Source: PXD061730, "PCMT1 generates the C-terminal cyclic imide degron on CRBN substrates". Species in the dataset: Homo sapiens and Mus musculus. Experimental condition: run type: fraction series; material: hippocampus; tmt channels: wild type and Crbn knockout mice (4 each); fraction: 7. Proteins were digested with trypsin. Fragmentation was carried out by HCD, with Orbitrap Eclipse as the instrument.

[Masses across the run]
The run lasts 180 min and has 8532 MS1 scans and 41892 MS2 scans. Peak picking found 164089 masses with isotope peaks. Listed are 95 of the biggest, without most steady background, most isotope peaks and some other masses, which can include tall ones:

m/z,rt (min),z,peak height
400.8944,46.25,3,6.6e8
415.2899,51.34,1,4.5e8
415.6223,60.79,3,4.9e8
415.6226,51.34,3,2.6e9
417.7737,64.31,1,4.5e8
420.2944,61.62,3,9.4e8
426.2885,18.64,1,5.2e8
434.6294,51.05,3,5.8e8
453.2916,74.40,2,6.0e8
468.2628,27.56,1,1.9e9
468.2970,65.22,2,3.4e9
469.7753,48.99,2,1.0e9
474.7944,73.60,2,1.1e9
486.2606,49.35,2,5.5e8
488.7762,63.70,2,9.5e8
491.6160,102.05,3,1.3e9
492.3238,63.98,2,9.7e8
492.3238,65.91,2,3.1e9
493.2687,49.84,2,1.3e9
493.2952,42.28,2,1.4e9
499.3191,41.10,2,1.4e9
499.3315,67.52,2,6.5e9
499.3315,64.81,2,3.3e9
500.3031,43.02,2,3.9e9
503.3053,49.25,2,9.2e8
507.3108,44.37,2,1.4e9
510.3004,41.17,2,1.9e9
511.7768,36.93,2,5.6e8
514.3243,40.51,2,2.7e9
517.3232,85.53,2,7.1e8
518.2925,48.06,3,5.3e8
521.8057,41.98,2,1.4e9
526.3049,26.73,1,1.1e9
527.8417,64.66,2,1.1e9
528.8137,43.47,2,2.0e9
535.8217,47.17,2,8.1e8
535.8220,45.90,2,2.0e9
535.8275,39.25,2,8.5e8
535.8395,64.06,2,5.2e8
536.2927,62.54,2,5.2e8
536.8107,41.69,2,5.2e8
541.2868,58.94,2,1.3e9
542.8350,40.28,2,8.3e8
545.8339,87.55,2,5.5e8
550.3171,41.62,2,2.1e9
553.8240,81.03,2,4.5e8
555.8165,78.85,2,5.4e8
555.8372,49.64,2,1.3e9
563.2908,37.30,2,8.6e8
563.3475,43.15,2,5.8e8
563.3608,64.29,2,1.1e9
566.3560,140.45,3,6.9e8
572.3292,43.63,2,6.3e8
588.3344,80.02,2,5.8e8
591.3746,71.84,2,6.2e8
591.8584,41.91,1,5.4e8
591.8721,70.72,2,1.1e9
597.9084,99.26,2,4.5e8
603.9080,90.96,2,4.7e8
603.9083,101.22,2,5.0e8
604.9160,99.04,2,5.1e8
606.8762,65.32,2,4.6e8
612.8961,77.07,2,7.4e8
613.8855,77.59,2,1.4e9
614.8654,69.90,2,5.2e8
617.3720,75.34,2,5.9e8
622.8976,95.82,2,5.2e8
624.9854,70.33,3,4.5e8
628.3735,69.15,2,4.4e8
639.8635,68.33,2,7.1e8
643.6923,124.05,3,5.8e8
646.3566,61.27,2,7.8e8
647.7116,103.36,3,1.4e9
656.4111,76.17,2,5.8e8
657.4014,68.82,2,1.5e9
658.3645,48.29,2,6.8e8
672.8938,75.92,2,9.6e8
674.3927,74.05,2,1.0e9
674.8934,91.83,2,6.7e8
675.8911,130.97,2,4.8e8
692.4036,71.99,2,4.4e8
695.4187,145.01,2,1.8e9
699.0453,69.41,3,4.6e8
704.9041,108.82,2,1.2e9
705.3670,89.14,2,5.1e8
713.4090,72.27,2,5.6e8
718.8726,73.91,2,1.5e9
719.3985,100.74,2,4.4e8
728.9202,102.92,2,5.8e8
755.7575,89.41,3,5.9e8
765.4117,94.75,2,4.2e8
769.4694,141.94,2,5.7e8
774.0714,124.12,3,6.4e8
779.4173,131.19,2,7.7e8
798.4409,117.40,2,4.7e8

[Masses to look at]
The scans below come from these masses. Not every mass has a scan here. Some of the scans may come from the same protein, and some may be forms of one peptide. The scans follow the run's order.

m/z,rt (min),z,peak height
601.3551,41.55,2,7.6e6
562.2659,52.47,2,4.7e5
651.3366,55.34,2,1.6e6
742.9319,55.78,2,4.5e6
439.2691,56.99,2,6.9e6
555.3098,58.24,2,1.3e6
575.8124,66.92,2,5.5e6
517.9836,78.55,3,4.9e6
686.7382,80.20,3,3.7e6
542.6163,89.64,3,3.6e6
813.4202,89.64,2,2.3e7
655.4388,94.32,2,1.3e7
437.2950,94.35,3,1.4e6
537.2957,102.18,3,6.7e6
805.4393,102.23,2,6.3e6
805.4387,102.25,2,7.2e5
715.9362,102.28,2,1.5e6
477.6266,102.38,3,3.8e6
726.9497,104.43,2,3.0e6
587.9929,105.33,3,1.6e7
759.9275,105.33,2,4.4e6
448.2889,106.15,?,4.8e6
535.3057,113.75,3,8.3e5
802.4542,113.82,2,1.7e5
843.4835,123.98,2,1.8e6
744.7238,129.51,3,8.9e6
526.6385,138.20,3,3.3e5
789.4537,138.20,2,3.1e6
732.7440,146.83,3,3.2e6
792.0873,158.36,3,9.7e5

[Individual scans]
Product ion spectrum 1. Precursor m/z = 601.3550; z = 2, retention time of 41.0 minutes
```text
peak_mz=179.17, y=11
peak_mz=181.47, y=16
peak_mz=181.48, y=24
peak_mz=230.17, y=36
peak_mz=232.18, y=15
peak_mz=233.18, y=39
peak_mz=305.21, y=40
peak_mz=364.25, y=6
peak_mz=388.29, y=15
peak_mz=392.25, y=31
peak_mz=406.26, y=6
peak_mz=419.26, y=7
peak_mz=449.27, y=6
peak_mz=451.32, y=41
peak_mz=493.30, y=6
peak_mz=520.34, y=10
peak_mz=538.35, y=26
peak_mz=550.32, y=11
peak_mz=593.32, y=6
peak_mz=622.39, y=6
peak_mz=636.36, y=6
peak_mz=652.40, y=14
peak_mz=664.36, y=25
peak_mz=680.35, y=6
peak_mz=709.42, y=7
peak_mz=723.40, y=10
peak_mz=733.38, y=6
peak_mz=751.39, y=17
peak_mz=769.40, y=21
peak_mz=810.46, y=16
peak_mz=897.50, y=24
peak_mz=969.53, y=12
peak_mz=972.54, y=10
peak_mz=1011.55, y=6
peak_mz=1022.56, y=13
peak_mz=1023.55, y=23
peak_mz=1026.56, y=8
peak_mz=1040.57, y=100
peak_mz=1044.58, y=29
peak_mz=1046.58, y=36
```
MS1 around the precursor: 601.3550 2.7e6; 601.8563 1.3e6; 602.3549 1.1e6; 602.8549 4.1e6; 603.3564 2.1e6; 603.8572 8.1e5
Best candidate: [TMTpro]-GGSTGSK[TMTpro]
ID confidence: 45%
Other contenders: [TMTpro]-GGSTSGK[TMTpro] - 30%
The peaks leave doubt about the order of one residue pair.
Peak labels for the first candidate:
451.32 → y1
305.21 → whole tag
538.35 → y2
664.36 → b5
751.39 → b6
520.34 → y2-H2O
723.40 → a6
419.26 → b2
636.36 → a5
733.38 → b6-H2O

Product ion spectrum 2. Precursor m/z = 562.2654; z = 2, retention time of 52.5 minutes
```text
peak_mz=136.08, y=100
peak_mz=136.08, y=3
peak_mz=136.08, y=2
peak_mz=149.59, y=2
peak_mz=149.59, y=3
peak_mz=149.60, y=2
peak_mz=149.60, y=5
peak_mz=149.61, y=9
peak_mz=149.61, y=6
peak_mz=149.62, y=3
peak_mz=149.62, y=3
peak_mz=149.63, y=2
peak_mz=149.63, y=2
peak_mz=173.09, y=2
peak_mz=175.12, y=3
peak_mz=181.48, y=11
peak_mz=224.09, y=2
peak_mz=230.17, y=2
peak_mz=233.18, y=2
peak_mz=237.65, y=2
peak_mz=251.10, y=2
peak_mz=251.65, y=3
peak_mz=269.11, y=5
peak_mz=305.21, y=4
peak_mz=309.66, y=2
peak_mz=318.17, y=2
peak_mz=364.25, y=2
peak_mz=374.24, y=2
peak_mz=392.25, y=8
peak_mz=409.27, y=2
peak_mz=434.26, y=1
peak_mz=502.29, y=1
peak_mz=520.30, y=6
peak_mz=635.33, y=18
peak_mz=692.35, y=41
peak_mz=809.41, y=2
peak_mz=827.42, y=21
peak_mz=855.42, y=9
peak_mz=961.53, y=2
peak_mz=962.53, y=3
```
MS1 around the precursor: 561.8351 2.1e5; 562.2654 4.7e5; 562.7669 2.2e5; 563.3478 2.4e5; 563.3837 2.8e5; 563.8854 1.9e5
Best candidate: [TMTpro]-SQDGYYS
ID confidence: 90%
From: ATP-dependent DNA/RNA helicase DHX36 (Dhx36, Q8VHK9)
Peak labels:
136.08 → imm. Y
692.35 → b4
827.42 → a5
635.33 → b3
855.42 → b5
392.25 → b1
520.30 → b2
269.11 → y2
305.21 → whole tag
251.10 → y2-H2O
364.25 → a1
502.29 → b2-H2O

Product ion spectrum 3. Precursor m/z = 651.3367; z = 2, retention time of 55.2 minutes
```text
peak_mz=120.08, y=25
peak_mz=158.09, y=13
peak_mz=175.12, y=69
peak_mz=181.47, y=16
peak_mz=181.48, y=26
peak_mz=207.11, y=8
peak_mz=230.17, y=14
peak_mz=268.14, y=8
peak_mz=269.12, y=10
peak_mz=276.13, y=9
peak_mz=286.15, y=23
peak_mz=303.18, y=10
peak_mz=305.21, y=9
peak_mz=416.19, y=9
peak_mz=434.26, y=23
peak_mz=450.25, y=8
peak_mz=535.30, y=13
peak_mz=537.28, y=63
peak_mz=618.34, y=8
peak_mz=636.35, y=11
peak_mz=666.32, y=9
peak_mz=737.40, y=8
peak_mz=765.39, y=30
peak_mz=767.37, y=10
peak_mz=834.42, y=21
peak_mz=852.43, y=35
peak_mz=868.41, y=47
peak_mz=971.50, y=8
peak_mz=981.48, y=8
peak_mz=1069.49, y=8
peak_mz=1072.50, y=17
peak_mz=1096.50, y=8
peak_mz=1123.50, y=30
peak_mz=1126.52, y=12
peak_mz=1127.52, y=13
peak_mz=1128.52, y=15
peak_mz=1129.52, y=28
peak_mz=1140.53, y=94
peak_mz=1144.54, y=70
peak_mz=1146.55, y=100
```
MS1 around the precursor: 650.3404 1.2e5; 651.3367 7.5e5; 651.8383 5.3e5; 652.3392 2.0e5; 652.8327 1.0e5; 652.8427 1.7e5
Best candidate: [TMTpro]-ETTESFQR
ID confidence: 99%
From: Di-N-acetylchitobiase (Ctbs, Q8R242)
Peak labels:
175.12 → y1
537.28 → y4
868.41 → y7
852.43 → b5
765.39 → b4
120.08 → imm. F
434.26 → b1
286.15 → y2-NH3
834.42 → b5-H2O
158.09 → y1-NH3
535.30 → b2
636.35 → b3
303.18 → y2
767.37 → y6
666.32 → y5
276.13 → int FQ
305.21 → whole tag
981.48 → b6-H2O
618.34 → b3-H2O
737.40 → a4
450.25 → y3

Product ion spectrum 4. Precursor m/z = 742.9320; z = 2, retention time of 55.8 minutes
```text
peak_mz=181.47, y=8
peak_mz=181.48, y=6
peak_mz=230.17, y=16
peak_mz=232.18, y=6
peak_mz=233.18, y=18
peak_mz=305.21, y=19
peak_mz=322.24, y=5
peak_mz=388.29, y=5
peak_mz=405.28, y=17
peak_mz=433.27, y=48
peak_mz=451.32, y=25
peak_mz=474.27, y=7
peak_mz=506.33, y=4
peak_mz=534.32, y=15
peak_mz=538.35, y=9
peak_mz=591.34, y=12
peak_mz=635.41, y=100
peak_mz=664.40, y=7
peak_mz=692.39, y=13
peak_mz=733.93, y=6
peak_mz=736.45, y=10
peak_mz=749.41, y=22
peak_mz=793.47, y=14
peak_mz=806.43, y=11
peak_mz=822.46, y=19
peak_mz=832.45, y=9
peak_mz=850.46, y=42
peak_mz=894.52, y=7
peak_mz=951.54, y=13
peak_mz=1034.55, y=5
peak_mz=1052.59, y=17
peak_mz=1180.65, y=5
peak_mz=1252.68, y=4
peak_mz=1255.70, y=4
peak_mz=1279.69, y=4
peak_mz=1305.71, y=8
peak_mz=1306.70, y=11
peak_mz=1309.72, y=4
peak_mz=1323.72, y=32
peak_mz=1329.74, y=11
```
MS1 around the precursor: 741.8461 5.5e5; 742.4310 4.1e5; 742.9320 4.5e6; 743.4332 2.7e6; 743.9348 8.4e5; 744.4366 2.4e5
Best candidate: [TMTpro]-QTGTGTPSK[TMTpro]
ID confidence: 99%
From: Nuclear pore complex protein Nup153 (Nup153, E9Q3G8)
Peak labels:
635.41 → y3
433.27 → b1
850.46 → b6
451.32 → y1
749.41 → b5
305.21 → whole tag
822.46 → a6
1052.59 → y8
405.28 → a1
534.32 → b2
793.47 → y5
692.39 → b4
951.54 → y7
591.34 → b3
736.45 → y4
832.45 → b6-H2O
538.35 → y2
894.52 → y6
664.40 → a4
733.93 → precursor-H2O^2+
1034.55 → b8
506.33 → a2

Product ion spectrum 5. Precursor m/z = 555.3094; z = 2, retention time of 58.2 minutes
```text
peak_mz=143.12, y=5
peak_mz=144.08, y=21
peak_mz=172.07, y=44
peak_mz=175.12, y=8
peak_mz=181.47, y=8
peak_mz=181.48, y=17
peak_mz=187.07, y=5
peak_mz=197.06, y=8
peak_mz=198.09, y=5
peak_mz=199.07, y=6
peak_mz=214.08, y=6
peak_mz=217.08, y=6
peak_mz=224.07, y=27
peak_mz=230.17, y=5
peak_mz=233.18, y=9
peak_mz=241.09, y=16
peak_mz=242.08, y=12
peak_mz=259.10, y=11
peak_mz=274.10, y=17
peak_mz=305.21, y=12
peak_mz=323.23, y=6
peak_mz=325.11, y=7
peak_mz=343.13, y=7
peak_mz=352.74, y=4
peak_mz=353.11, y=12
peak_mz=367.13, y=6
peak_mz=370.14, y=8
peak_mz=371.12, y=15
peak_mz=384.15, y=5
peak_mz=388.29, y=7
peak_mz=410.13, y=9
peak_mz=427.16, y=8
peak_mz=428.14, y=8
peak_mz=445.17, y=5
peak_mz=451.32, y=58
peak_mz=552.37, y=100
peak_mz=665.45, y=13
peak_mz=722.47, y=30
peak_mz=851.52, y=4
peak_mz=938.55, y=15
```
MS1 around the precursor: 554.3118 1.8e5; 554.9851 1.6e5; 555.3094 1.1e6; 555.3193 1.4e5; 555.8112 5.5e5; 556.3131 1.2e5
Best candidate: no reliable match

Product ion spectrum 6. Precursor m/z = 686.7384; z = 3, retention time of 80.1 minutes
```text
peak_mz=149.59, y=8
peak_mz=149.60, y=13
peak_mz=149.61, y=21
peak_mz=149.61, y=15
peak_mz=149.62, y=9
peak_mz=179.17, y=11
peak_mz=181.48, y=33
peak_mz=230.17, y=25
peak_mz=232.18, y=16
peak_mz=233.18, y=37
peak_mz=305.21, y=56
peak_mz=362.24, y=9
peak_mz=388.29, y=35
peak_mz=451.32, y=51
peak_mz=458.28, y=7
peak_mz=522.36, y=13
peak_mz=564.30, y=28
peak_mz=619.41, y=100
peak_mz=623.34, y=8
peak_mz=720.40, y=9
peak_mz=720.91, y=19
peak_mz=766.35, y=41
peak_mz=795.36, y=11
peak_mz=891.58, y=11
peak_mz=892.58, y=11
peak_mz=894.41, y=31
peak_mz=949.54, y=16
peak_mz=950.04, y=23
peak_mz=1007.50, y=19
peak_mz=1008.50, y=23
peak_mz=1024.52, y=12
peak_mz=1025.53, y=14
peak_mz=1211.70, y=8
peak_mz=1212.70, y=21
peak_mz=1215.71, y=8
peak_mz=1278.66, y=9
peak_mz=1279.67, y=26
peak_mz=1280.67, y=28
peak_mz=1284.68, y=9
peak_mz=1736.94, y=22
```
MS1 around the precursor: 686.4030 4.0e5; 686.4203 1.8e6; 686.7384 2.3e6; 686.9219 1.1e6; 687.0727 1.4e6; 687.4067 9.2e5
Best candidate: [TMTpro]-GSDSDQLK[TMTpro]PAK[TMTpro]
ID confidence: 99%
From: Electron transfer flavoprotein-ubiquinone oxidoreductase, mitochondrial (Etfdh, Q921G7)
Peak labels:
619.41 → y3
305.21 → whole tag
451.32 → y1
766.35 → b5
894.41 → b6
564.30 → b3
1008.50 → b7 isotope
1007.50 → b7
522.36 → y2
720.40 → b8^2+
362.24 → b1

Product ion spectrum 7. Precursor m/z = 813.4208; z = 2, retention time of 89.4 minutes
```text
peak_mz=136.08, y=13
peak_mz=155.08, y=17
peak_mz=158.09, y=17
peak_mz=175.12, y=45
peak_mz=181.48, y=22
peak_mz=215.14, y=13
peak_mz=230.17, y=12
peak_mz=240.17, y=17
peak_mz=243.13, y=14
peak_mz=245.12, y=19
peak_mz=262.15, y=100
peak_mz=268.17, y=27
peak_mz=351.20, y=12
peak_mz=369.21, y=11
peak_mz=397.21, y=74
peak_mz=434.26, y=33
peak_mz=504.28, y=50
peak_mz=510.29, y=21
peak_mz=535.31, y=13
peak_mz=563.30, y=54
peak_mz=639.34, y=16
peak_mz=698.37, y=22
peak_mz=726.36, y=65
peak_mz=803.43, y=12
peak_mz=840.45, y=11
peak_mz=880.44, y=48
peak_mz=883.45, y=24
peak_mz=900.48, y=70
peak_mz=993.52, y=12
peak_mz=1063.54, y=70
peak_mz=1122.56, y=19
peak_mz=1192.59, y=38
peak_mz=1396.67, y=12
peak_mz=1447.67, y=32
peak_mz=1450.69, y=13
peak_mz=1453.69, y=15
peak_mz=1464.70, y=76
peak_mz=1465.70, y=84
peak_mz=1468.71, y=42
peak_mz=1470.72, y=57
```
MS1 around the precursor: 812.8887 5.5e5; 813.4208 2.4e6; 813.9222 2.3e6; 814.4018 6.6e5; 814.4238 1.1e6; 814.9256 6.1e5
Best candidate: [TMTpro]-EEYPGIEIESR
ID confidence: 99%
From: Migration and invasion enhancer 1 (Mien1, Q9CQ86)
Peak labels:
262.15 → y2
397.21 → int PGIE
900.48 → y8
1063.54 → y9
726.36 → b3
563.30 → b2
504.28 → y4
880.44 → b5
175.12 → y1
1192.59 → y10
434.26 → b1
268.17 → int PGI
883.45 → y8-NH3
698.37 → a3
510.29 → int PGIEI
1122.56 → b7
245.12 → y2-NH3
155.08 → int PG
158.09 → y1-NH3
639.34 → int PGIEIE
243.13 → int IE
136.08 → imm. Y
535.31 → a2
215.14 → int IE-CO
993.52 → b6
803.43 → y7

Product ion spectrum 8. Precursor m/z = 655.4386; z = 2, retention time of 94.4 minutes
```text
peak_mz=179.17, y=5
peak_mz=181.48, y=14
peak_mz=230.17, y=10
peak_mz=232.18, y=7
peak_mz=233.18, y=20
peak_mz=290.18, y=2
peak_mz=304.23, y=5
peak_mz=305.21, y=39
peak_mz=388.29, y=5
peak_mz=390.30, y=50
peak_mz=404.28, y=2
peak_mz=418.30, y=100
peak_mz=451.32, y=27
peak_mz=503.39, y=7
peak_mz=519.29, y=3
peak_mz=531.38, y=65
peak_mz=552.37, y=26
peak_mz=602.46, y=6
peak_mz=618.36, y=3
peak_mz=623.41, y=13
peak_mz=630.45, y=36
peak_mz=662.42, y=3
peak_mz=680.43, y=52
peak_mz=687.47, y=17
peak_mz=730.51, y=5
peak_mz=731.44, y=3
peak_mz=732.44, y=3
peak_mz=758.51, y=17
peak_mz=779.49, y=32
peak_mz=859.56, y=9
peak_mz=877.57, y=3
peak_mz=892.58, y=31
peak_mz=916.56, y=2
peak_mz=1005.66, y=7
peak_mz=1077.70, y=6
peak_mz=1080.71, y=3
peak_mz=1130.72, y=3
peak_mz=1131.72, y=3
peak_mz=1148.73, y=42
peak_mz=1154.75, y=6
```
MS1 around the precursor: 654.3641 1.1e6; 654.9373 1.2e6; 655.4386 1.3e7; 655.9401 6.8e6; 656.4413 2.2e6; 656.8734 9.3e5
Best candidate: [TMTpro]-IIVGATK[TMTpro]
ID confidence: 99%
From: Diacylglycerol lipase-alpha (Dagla, Q6WQJ1)
Peak labels:
418.30 → b1
531.38 → b2
680.43 → y4
390.30 → a1
305.21 → whole tag
630.45 → b3
779.49 → y5
892.58 → y6
451.32 → y1
552.37 → y2
758.51 → b5
687.47 → b4
623.41 → y3
859.56 → b6
503.39 → a2
602.46 → a3
730.51 → a5
662.42 → y4-H2O

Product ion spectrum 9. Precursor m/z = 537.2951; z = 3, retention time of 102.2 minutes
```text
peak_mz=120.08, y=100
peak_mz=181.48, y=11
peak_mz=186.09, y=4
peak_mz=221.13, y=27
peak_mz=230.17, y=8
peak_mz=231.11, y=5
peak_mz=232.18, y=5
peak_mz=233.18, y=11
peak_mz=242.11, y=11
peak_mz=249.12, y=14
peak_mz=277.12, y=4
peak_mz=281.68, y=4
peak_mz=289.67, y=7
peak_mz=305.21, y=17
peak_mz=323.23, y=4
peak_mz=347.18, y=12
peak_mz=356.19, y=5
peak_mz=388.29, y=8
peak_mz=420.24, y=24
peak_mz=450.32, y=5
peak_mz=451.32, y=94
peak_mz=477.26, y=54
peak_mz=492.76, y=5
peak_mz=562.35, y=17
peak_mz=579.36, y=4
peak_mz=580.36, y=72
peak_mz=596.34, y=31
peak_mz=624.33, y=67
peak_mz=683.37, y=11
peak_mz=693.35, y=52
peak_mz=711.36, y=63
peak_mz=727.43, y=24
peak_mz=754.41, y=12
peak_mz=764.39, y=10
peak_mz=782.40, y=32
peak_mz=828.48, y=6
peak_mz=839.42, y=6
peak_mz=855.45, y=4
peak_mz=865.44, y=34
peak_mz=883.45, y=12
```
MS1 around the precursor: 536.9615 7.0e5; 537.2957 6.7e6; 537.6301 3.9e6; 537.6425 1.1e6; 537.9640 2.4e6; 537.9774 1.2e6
Best candidate: [TMTpro]-DGFSATFEK[TMTpro]
ID confidence: 99%
From: PH and SEC7 domain-containing protein 2 (Psd2, Q6P1I6)
Peak labels:
120.08 → imm. F
451.32 → y1
580.36 → y2
624.33 → b3
711.36 → b4
477.26 → b2
693.35 → b4-H2O
865.44 → b6-H2O
782.40 → b5
596.34 → a3
221.13 → int TF-CO
727.43 → y3
420.24 → b1
562.35 → y2-H2O
305.21 → whole tag
249.12 → int TF
883.45 → b6
754.41 → a5
683.37 → a4
764.39 → b5-H2O
828.48 → y4
231.11 → int TF-H2O
281.68 → y2-H2O^2+
855.45 → a6
277.12 → int FE

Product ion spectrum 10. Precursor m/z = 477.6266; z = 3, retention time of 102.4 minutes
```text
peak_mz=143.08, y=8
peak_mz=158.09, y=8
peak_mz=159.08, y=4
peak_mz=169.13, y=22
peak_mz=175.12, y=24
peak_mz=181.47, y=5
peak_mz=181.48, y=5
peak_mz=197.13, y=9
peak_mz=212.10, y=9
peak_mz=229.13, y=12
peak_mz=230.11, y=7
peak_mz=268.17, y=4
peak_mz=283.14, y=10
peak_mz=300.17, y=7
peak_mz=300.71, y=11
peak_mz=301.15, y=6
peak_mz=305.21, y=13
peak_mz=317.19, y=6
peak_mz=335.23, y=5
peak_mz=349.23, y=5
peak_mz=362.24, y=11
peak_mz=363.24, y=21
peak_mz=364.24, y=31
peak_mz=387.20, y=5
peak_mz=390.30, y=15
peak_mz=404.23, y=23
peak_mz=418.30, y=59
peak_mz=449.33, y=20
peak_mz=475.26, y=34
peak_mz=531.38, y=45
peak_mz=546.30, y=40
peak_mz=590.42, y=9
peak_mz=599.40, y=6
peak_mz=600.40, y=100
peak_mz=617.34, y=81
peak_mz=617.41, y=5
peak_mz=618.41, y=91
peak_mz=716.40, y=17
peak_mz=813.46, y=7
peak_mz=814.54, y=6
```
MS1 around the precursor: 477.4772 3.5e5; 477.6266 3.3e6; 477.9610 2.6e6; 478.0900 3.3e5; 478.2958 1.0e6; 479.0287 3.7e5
Best candidate: [TMTpro]-LLSPVAAASAAR
ID confidence: 99%
From: Diacylglycerol lipase-alpha (Dagla, Q6WQJ1)
Peak labels:
600.40 → b3-H2O
618.41 → b3
617.34 → y7
418.30 → b1
531.38 → b2
546.30 → y6
475.26 → y5
175.12 → y1
404.23 → y4
169.13 → int PV-CO
716.40 → y8
390.30 → a1
305.21 → whole tag
229.13 → y2-NH3
197.13 → int PV
212.10 → int AAS-H2O
590.42 → a3
143.08 → int AA
158.09 → y1-NH3
230.11 → int AAS
300.17 → y3-NH3
813.46 → y9
317.19 → y3
301.15 → int AAAS
814.54 → b5
387.20 → y4-NH3
268.17 → int PVA
159.08 → int AS

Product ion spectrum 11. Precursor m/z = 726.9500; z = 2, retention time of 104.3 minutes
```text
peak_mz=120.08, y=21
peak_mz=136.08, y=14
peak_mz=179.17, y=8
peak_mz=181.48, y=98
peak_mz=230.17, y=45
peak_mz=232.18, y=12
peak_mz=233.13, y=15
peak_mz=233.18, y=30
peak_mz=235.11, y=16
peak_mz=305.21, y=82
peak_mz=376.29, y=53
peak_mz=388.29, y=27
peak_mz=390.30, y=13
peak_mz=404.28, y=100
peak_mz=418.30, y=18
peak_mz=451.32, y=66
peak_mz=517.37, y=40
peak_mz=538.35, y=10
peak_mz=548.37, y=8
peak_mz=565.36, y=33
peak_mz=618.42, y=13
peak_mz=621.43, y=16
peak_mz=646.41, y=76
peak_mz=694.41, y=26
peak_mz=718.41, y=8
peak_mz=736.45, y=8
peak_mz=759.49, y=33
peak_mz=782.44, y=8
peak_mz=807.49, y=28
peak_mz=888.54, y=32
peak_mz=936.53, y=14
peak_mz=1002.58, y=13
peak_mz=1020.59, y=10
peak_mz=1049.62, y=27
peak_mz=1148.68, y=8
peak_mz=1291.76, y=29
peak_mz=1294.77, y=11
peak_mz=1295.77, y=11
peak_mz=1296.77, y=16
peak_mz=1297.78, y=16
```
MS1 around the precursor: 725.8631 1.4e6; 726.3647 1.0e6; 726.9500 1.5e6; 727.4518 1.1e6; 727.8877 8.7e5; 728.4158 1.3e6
Best candidate: [TMTpro]-VLELENK[TMTpro]
ID confidence: 99%
From: GRIP and coiled-coil domain-containing protein 2 (Gcc2, Q8CHG3)
Peak labels:
404.28 → b1
305.21 → whole tag
646.41 → b3
451.32 → y1
376.29 → a1
517.37 → b2
565.36 → y2
759.49 → b4
888.54 → b5
807.49 → y4
1049.62 → y6
694.41 → y3
936.53 → y5
618.42 → a3
1002.58 → b6

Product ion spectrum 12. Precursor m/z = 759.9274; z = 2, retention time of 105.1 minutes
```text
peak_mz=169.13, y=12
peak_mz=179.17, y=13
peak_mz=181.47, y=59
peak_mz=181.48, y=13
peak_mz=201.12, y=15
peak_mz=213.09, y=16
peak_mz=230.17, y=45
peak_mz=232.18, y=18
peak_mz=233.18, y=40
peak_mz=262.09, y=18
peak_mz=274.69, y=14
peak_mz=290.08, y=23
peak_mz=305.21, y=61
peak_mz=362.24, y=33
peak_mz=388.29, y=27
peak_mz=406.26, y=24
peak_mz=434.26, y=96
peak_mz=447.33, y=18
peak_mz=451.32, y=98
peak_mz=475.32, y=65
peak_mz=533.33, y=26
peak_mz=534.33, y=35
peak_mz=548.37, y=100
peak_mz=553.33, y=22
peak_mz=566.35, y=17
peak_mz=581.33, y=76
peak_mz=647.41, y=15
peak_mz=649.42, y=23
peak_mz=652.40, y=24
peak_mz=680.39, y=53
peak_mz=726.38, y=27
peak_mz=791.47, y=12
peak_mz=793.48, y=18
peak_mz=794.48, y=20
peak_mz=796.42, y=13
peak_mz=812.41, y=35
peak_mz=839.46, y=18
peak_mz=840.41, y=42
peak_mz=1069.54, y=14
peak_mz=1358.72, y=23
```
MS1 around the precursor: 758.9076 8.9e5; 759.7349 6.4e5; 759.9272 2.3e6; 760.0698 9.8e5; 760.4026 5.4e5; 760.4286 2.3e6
Best candidate: [TMTpro]-EFVIC[Carbamidomethyl]DK[TMTpro]
ID confidence: 50%
Other contenders: [TMTpro]-EFVLC[Carbamidomethyl]DK[TMTpro] - 50%
Leucine and isoleucine cannot be told apart here.
From: SWI/SNF-related matrix-associated actin-dependent regulator of chromatin subfamily D member 1 (Smarcd1, Q61466)
Peak labels for the first candidate:
451.32 → y1
434.26 → b1
581.33 → b2
305.21 → whole tag
680.39 → b3
726.38 → y3
406.26 → a1
652.40 → a3
553.33 → a2
793.48 → b4
839.46 → y4
566.35 → y2

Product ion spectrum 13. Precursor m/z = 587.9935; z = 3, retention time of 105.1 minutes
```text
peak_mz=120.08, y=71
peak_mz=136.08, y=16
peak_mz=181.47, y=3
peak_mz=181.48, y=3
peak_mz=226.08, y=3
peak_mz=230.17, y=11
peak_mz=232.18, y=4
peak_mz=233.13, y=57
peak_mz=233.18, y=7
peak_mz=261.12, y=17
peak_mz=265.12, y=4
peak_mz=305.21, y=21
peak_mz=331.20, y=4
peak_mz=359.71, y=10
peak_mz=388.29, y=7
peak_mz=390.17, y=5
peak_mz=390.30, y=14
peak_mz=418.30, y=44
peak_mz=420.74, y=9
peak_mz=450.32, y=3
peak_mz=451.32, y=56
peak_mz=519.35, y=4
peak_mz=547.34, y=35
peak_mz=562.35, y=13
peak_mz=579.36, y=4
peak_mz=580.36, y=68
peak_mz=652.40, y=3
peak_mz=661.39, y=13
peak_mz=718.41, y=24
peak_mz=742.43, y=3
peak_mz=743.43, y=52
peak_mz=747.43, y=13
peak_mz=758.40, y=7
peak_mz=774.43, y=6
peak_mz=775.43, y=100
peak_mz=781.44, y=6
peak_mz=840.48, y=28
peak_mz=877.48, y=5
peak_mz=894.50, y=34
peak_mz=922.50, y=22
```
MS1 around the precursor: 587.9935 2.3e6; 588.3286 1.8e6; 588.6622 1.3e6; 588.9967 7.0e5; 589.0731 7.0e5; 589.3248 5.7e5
Best candidate: [TMTpro]-LENGGFPYEK[TMTpro]
ID confidence: 99%
From: Migration and invasion enhancer 1 (Mien1, Q9CQ86)
Peak labels:
775.43 → b5
120.08 → imm. F
580.36 → y2
233.13 → int PY-CO
451.32 → y1
743.43 → y3
418.30 → b1
547.34 → b2
894.50 → a6
840.48 → y4
718.41 → b4
922.50 → b6
305.21 → whole tag
261.12 → int PY
136.08 → imm. Y
390.30 → a1
747.43 → a5
661.39 → b3
562.35 → y2-H2O
420.74 → y4^2+
758.40 → b5-NH3
390.17 → int PYE
519.35 → a2

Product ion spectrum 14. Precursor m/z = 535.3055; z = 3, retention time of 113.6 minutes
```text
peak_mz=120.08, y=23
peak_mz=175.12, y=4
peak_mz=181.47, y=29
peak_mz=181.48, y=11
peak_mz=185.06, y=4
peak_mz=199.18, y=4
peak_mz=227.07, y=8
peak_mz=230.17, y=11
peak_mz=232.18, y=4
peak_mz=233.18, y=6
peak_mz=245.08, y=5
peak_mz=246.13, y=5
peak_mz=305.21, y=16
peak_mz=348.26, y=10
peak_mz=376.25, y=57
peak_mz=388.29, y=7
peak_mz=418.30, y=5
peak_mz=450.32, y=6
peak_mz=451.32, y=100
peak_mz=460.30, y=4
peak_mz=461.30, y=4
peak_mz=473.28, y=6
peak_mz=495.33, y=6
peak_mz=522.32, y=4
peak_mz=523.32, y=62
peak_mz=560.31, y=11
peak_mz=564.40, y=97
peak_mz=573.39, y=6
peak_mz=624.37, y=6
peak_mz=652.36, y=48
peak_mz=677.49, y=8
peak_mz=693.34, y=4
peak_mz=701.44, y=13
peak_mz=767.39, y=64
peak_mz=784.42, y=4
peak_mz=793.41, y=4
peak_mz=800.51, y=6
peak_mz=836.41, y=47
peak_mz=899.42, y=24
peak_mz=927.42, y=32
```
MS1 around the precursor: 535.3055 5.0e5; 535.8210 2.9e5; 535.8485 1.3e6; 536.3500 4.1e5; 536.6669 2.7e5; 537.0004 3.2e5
Best candidate: [TMTpro]-AFEDC[Carbamidomethyl]ILK[TMTpro]
ID confidence: 99%
From: Ectonucleoside triphosphate diphosphohydrolase 3 (Entpd3, Q8BFW6)
Peak labels:
451.32 → y1
564.40 → y2
767.39 → b4
523.32 → b2
376.25 → b1
652.36 → b3
927.42 → b5
899.42 → a5
120.08 → imm. F
305.21 → whole tag
348.26 → a1
677.49 → y3
227.07 → int ED-H2O
495.33 → a2
624.37 → a3
245.08 → int ED

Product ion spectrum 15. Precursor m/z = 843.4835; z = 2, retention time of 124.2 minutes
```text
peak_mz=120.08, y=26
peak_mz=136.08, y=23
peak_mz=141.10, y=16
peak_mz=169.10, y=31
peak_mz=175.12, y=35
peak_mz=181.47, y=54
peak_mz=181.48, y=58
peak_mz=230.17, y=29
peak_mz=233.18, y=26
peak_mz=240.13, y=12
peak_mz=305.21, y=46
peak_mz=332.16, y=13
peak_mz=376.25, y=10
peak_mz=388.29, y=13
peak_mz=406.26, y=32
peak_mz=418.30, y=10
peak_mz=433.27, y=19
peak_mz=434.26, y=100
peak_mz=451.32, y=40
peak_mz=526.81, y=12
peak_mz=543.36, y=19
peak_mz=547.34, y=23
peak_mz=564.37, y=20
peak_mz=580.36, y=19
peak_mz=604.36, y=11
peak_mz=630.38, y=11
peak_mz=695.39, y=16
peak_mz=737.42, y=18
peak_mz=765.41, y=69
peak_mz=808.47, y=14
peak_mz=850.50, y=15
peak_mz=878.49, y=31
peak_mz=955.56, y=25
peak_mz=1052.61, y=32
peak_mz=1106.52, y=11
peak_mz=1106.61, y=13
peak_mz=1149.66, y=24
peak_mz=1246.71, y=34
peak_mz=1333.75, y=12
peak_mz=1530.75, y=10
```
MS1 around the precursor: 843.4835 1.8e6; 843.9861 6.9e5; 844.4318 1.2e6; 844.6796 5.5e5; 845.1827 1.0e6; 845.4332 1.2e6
Best candidate: [TMTpro]-ELW[Dioxidation]IIDEK[TMTpro]
ID confidence: 90%
From: Electron transfer flavoprotein-ubiquinone oxidoreductase, mitochondrial (Etfdh, Q921G7)
Peak labels:
434.26 → b1
765.41 → b3
305.21 → whole tag
451.32 → y1
406.26 → a1
878.49 → b4
547.34 → b2
580.36 → y2
737.42 → a3
695.39 → y3
850.50 → a4
808.47 → y4
1106.61 → b6

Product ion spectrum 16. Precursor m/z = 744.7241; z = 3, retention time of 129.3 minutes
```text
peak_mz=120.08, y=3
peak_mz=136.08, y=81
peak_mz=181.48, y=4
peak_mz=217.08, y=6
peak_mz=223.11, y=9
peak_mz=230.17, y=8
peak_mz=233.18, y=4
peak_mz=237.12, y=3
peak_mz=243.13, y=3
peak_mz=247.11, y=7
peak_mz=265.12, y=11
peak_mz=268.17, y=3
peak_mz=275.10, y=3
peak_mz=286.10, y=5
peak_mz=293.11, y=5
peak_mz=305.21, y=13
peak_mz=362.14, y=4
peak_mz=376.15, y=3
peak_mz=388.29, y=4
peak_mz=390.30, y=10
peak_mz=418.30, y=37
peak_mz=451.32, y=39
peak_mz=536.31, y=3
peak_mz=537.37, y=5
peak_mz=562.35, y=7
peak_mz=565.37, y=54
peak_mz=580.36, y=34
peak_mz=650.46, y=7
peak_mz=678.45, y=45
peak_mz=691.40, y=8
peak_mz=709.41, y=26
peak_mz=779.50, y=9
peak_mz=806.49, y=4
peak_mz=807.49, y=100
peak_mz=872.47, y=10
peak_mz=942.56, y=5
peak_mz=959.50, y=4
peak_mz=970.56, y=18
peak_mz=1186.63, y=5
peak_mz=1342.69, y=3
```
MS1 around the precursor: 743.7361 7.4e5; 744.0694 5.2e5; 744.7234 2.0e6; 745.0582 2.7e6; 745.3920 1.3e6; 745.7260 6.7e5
Best candidate: [TMTpro]-LFLEYTDSSYEEK[TMTpro]
ID confidence: 99%
From: Glutathione S-transferase Mu 7 (Gstm7, Q80W21)
Peak labels:
807.49 → b4
136.08 → imm. Y
565.37 → b2
678.45 → b3
451.32 → y1
418.30 → b1
580.36 → y2
709.41 → y3
970.56 → b5
305.21 → whole tag
265.12 → int YT
390.30 → a1
872.47 → y4
779.50 → a4
691.40 → y3-H2O
247.11 → int YT-H2O
650.46 → a3
562.35 → y2-H2O
217.08 → int TD
537.37 → a2
293.11 → int EY
1186.63 → b7
942.56 → a5
959.50 → y5
275.10 → int EY-H2O
237.12 → int YT-CO
1342.69 → b9-H2O
243.13 → int LE
120.08 → imm. F

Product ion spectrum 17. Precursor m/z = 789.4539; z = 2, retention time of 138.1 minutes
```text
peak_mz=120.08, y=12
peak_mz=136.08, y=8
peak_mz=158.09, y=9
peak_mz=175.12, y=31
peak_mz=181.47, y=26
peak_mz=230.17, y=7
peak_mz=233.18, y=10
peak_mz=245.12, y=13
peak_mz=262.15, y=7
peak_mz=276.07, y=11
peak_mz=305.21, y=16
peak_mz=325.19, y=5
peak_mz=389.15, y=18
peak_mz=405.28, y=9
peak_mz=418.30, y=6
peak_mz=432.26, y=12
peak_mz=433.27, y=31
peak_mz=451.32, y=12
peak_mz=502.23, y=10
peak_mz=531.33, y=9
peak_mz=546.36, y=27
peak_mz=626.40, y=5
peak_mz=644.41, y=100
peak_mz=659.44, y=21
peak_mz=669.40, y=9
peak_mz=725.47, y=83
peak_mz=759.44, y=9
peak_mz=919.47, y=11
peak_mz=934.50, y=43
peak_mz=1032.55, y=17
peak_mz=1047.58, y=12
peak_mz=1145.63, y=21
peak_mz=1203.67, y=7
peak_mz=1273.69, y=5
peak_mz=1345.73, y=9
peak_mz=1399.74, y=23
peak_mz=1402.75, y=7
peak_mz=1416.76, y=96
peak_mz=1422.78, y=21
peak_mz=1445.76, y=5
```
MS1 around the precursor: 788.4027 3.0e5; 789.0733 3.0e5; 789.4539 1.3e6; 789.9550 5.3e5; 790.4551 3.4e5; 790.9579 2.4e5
Best candidate: [TMTpro]-QLLC[Carbamidomethyl]DLVGISR
ID confidence: 99%
From: Alpha-aminoadipic semialdehyde synthase, mitochondrial (Aass, Q99K67)
Peak labels:
644.41 → y6
934.50 → b5
175.12 → y1
433.27 → b1
546.36 → b2
659.44 → b3
1145.63 → y10
389.15 → int LC[Carbamidomethyl]D
1032.55 → y9
305.21 → whole tag
245.12 → y2-NH3
1047.58 → b6
432.26 → y4
276.07 → int C[Carbamidomethyl]D
919.47 → y8
502.23 → int LLC[Carbamidomethyl]D
759.44 → y7
158.09 → y1-NH3
405.28 → a1
531.33 → y5
262.15 → y2
1203.67 → b8
626.40 → y6-H2O

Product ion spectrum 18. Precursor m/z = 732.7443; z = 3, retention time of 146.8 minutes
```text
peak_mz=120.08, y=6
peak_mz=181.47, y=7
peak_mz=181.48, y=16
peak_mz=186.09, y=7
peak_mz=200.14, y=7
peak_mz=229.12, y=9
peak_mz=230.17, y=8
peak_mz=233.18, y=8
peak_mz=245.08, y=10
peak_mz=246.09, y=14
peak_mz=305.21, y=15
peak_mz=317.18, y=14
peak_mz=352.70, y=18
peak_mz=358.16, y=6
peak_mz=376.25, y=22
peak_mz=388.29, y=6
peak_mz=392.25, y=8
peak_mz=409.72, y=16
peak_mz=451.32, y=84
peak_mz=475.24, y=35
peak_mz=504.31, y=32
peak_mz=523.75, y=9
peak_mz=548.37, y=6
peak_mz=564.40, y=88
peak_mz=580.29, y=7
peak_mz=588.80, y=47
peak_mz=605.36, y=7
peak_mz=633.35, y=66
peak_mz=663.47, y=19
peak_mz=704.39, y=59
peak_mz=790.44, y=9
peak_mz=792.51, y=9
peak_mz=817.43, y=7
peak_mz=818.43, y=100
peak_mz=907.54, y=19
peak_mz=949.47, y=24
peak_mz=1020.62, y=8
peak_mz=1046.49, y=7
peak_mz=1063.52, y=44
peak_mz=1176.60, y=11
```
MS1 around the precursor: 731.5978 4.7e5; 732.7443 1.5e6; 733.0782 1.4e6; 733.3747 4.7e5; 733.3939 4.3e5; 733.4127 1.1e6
Best candidate: [TMTpro]-AQEANMNLLDEVLK[TMTpro]
ID confidence: 99%
From: Alpha-aminoadipic semialdehyde synthase, mitochondrial (Aass, Q99K67)
Peak labels:
818.43 → b5
564.40 → y2
451.32 → y1
633.35 → b3
704.39 → b4
1063.52 → b7
504.31 → b2
949.47 → b6
376.25 → b1
907.54 → y5
663.47 → y3
305.21 → whole tag
246.09 → int NM
1176.60 → b8
245.08 → int DE
229.12 → int LD
792.51 → y4
790.44 → a5
1020.62 → y6
1046.49 → b7-NH3
605.36 → a3
186.09 → int AN
358.16 → int LDE

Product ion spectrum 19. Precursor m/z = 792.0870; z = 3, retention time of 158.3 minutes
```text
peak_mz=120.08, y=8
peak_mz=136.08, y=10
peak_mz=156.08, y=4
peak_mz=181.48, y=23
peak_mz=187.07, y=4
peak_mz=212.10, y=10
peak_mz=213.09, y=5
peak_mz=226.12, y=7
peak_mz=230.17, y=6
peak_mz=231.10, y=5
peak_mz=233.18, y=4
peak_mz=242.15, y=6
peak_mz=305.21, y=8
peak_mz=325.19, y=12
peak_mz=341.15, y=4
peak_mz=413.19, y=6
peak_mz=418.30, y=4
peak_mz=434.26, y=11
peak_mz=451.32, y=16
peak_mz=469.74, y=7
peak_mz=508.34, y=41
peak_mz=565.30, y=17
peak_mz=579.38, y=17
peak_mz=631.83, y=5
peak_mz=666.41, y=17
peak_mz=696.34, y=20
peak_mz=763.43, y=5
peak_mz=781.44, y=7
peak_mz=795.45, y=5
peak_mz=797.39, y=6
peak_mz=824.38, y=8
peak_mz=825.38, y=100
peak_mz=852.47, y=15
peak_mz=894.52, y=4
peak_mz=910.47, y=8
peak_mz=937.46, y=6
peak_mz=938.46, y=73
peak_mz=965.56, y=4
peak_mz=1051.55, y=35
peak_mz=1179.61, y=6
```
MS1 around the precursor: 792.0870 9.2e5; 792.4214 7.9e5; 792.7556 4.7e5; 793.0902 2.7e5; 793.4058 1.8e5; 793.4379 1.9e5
Best candidate: [TMTpro]-EMMEILQTELGESAGK[TMTpro]
ID confidence: 99%
From: GRIP and coiled-coil domain-containing protein 2 (Gcc2, Q8CHG3)
Peak labels:
825.38 → b4
938.46 → b5
508.34 → y2
1051.55 → b6
696.34 → b3
579.38 → y3
565.30 → b2
666.41 → y4
451.32 → y1
852.47 → y6
434.26 → b1
305.21 → whole tag
910.47 → a5
242.15 → int LQ
797.39 → a4
1179.61 → b7
795.45 → y5
231.10 → int TE
213.09 → int TE-H2O
187.07 → int GE
965.56 → y7

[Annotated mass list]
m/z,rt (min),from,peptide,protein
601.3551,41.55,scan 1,[TMTpro]-GGSTGSK[TMTpro] (only a guess),-
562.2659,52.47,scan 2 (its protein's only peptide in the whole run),[TMTpro]-SQDGYYS,Dhx36 (rests on one peptide)
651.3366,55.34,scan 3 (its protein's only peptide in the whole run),[TMTpro]-ETTESFQR,Ctbs (rests on one peptide)
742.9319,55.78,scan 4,[TMTpro]-QTGTGTPSK[TMTpro],Nup153
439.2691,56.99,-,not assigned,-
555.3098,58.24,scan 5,not assigned,-
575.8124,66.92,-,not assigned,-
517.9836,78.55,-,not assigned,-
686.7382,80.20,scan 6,[TMTpro]-GSDSDQLK[TMTpro]PAK[TMTpro],Etfdh
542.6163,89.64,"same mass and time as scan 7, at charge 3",[TMTpro]-EEYPGIEIESR,Mien1
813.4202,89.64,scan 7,[TMTpro]-EEYPGIEIESR,Mien1
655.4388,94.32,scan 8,[TMTpro]-IIVGATK[TMTpro],Dagla
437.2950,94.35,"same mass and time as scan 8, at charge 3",[TMTpro]-IIVGATK[TMTpro],Dagla
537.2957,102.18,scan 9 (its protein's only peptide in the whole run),[TMTpro]-DGFSATFEK[TMTpro],Psd2 (rests on one peptide)
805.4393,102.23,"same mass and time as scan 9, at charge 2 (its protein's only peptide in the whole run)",[TMTpro]-DGFSATFEK[TMTpro],Psd2 (rests on one peptide)
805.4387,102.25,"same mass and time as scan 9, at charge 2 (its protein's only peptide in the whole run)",[TMTpro]-DGFSATFEK[TMTpro],Psd2 (rests on one peptide)
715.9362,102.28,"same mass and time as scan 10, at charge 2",[TMTpro]-LLSPVAAASAAR,Dagla
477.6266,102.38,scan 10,[TMTpro]-LLSPVAAASAAR,Dagla
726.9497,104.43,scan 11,[TMTpro]-VLELENK[TMTpro],Gcc2
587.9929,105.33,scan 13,[TMTpro]-LENGGFPYEK[TMTpro],Mien1
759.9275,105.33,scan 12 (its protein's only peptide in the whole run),[TMTpro]-EFVIC[Carbamidomethyl]DK[TMTpro] (I or L uncertain),Smarcd1 (rests on one peptide)
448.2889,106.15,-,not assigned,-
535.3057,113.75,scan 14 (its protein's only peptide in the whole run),[TMTpro]-AFEDC[Carbamidomethyl]ILK[TMTpro],Entpd3 (rests on one peptide)
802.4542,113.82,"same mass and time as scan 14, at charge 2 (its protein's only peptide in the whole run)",[TMTpro]-AFEDC[Carbamidomethyl]ILK[TMTpro],Entpd3 (rests on one peptide)
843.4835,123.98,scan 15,[TMTpro]-ELW[Dioxidation]IIDEK[TMTpro],Etfdh
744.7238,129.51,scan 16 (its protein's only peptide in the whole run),[TMTpro]-LFLEYTDSSYEEK[TMTpro],Gstm7 (rests on one peptide)
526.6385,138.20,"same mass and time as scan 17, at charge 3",[TMTpro]-QLLC[Carbamidomethyl]DLVGISR,Aass
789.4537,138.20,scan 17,[TMTpro]-QLLC[Carbamidomethyl]DLVGISR,Aass
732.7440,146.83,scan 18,[TMTpro]-AQEANMNLLDEVLK[TMTpro],Aass
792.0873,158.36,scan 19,[TMTpro]-EMMEILQTELGESAGK[TMTpro],Gcc2

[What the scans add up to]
- Scans 6 and 15: 2 peptides of Electron transfer flavoprotein-ubiquinone oxidoreductase, mitochondrial (Etfdh, Q921G7). These scans cover residues 276-283 and 489-499 of its 616 residues.
- Scans 7 and 13: 2 peptides of Migration and invasion enhancer 1 (Mien1, Q9CQ86). These scans cover residues 48-58 and 78-87 of its 115 residues.
- Scans 8 and 10: 2 peptides of Diacylglycerol lipase-alpha (Dagla, Q6WQJ1). These scans cover residues 555-561 and 742-753 of its 1044 residues.
- Scans 11 and 19: 2 peptides of GRIP and coiled-coil domain-containing protein 2 (Gcc2, Q8CHG3). These scans cover residues 480-495 and 799-805 of its 1680 residues.
- Scans 17 and 18: 2 peptides of Alpha-aminoadipic semialdehyde synthase, mitochondrial (Aass, Q99K67). These scans cover residues 115-128 and 762-772 of its 926 residues.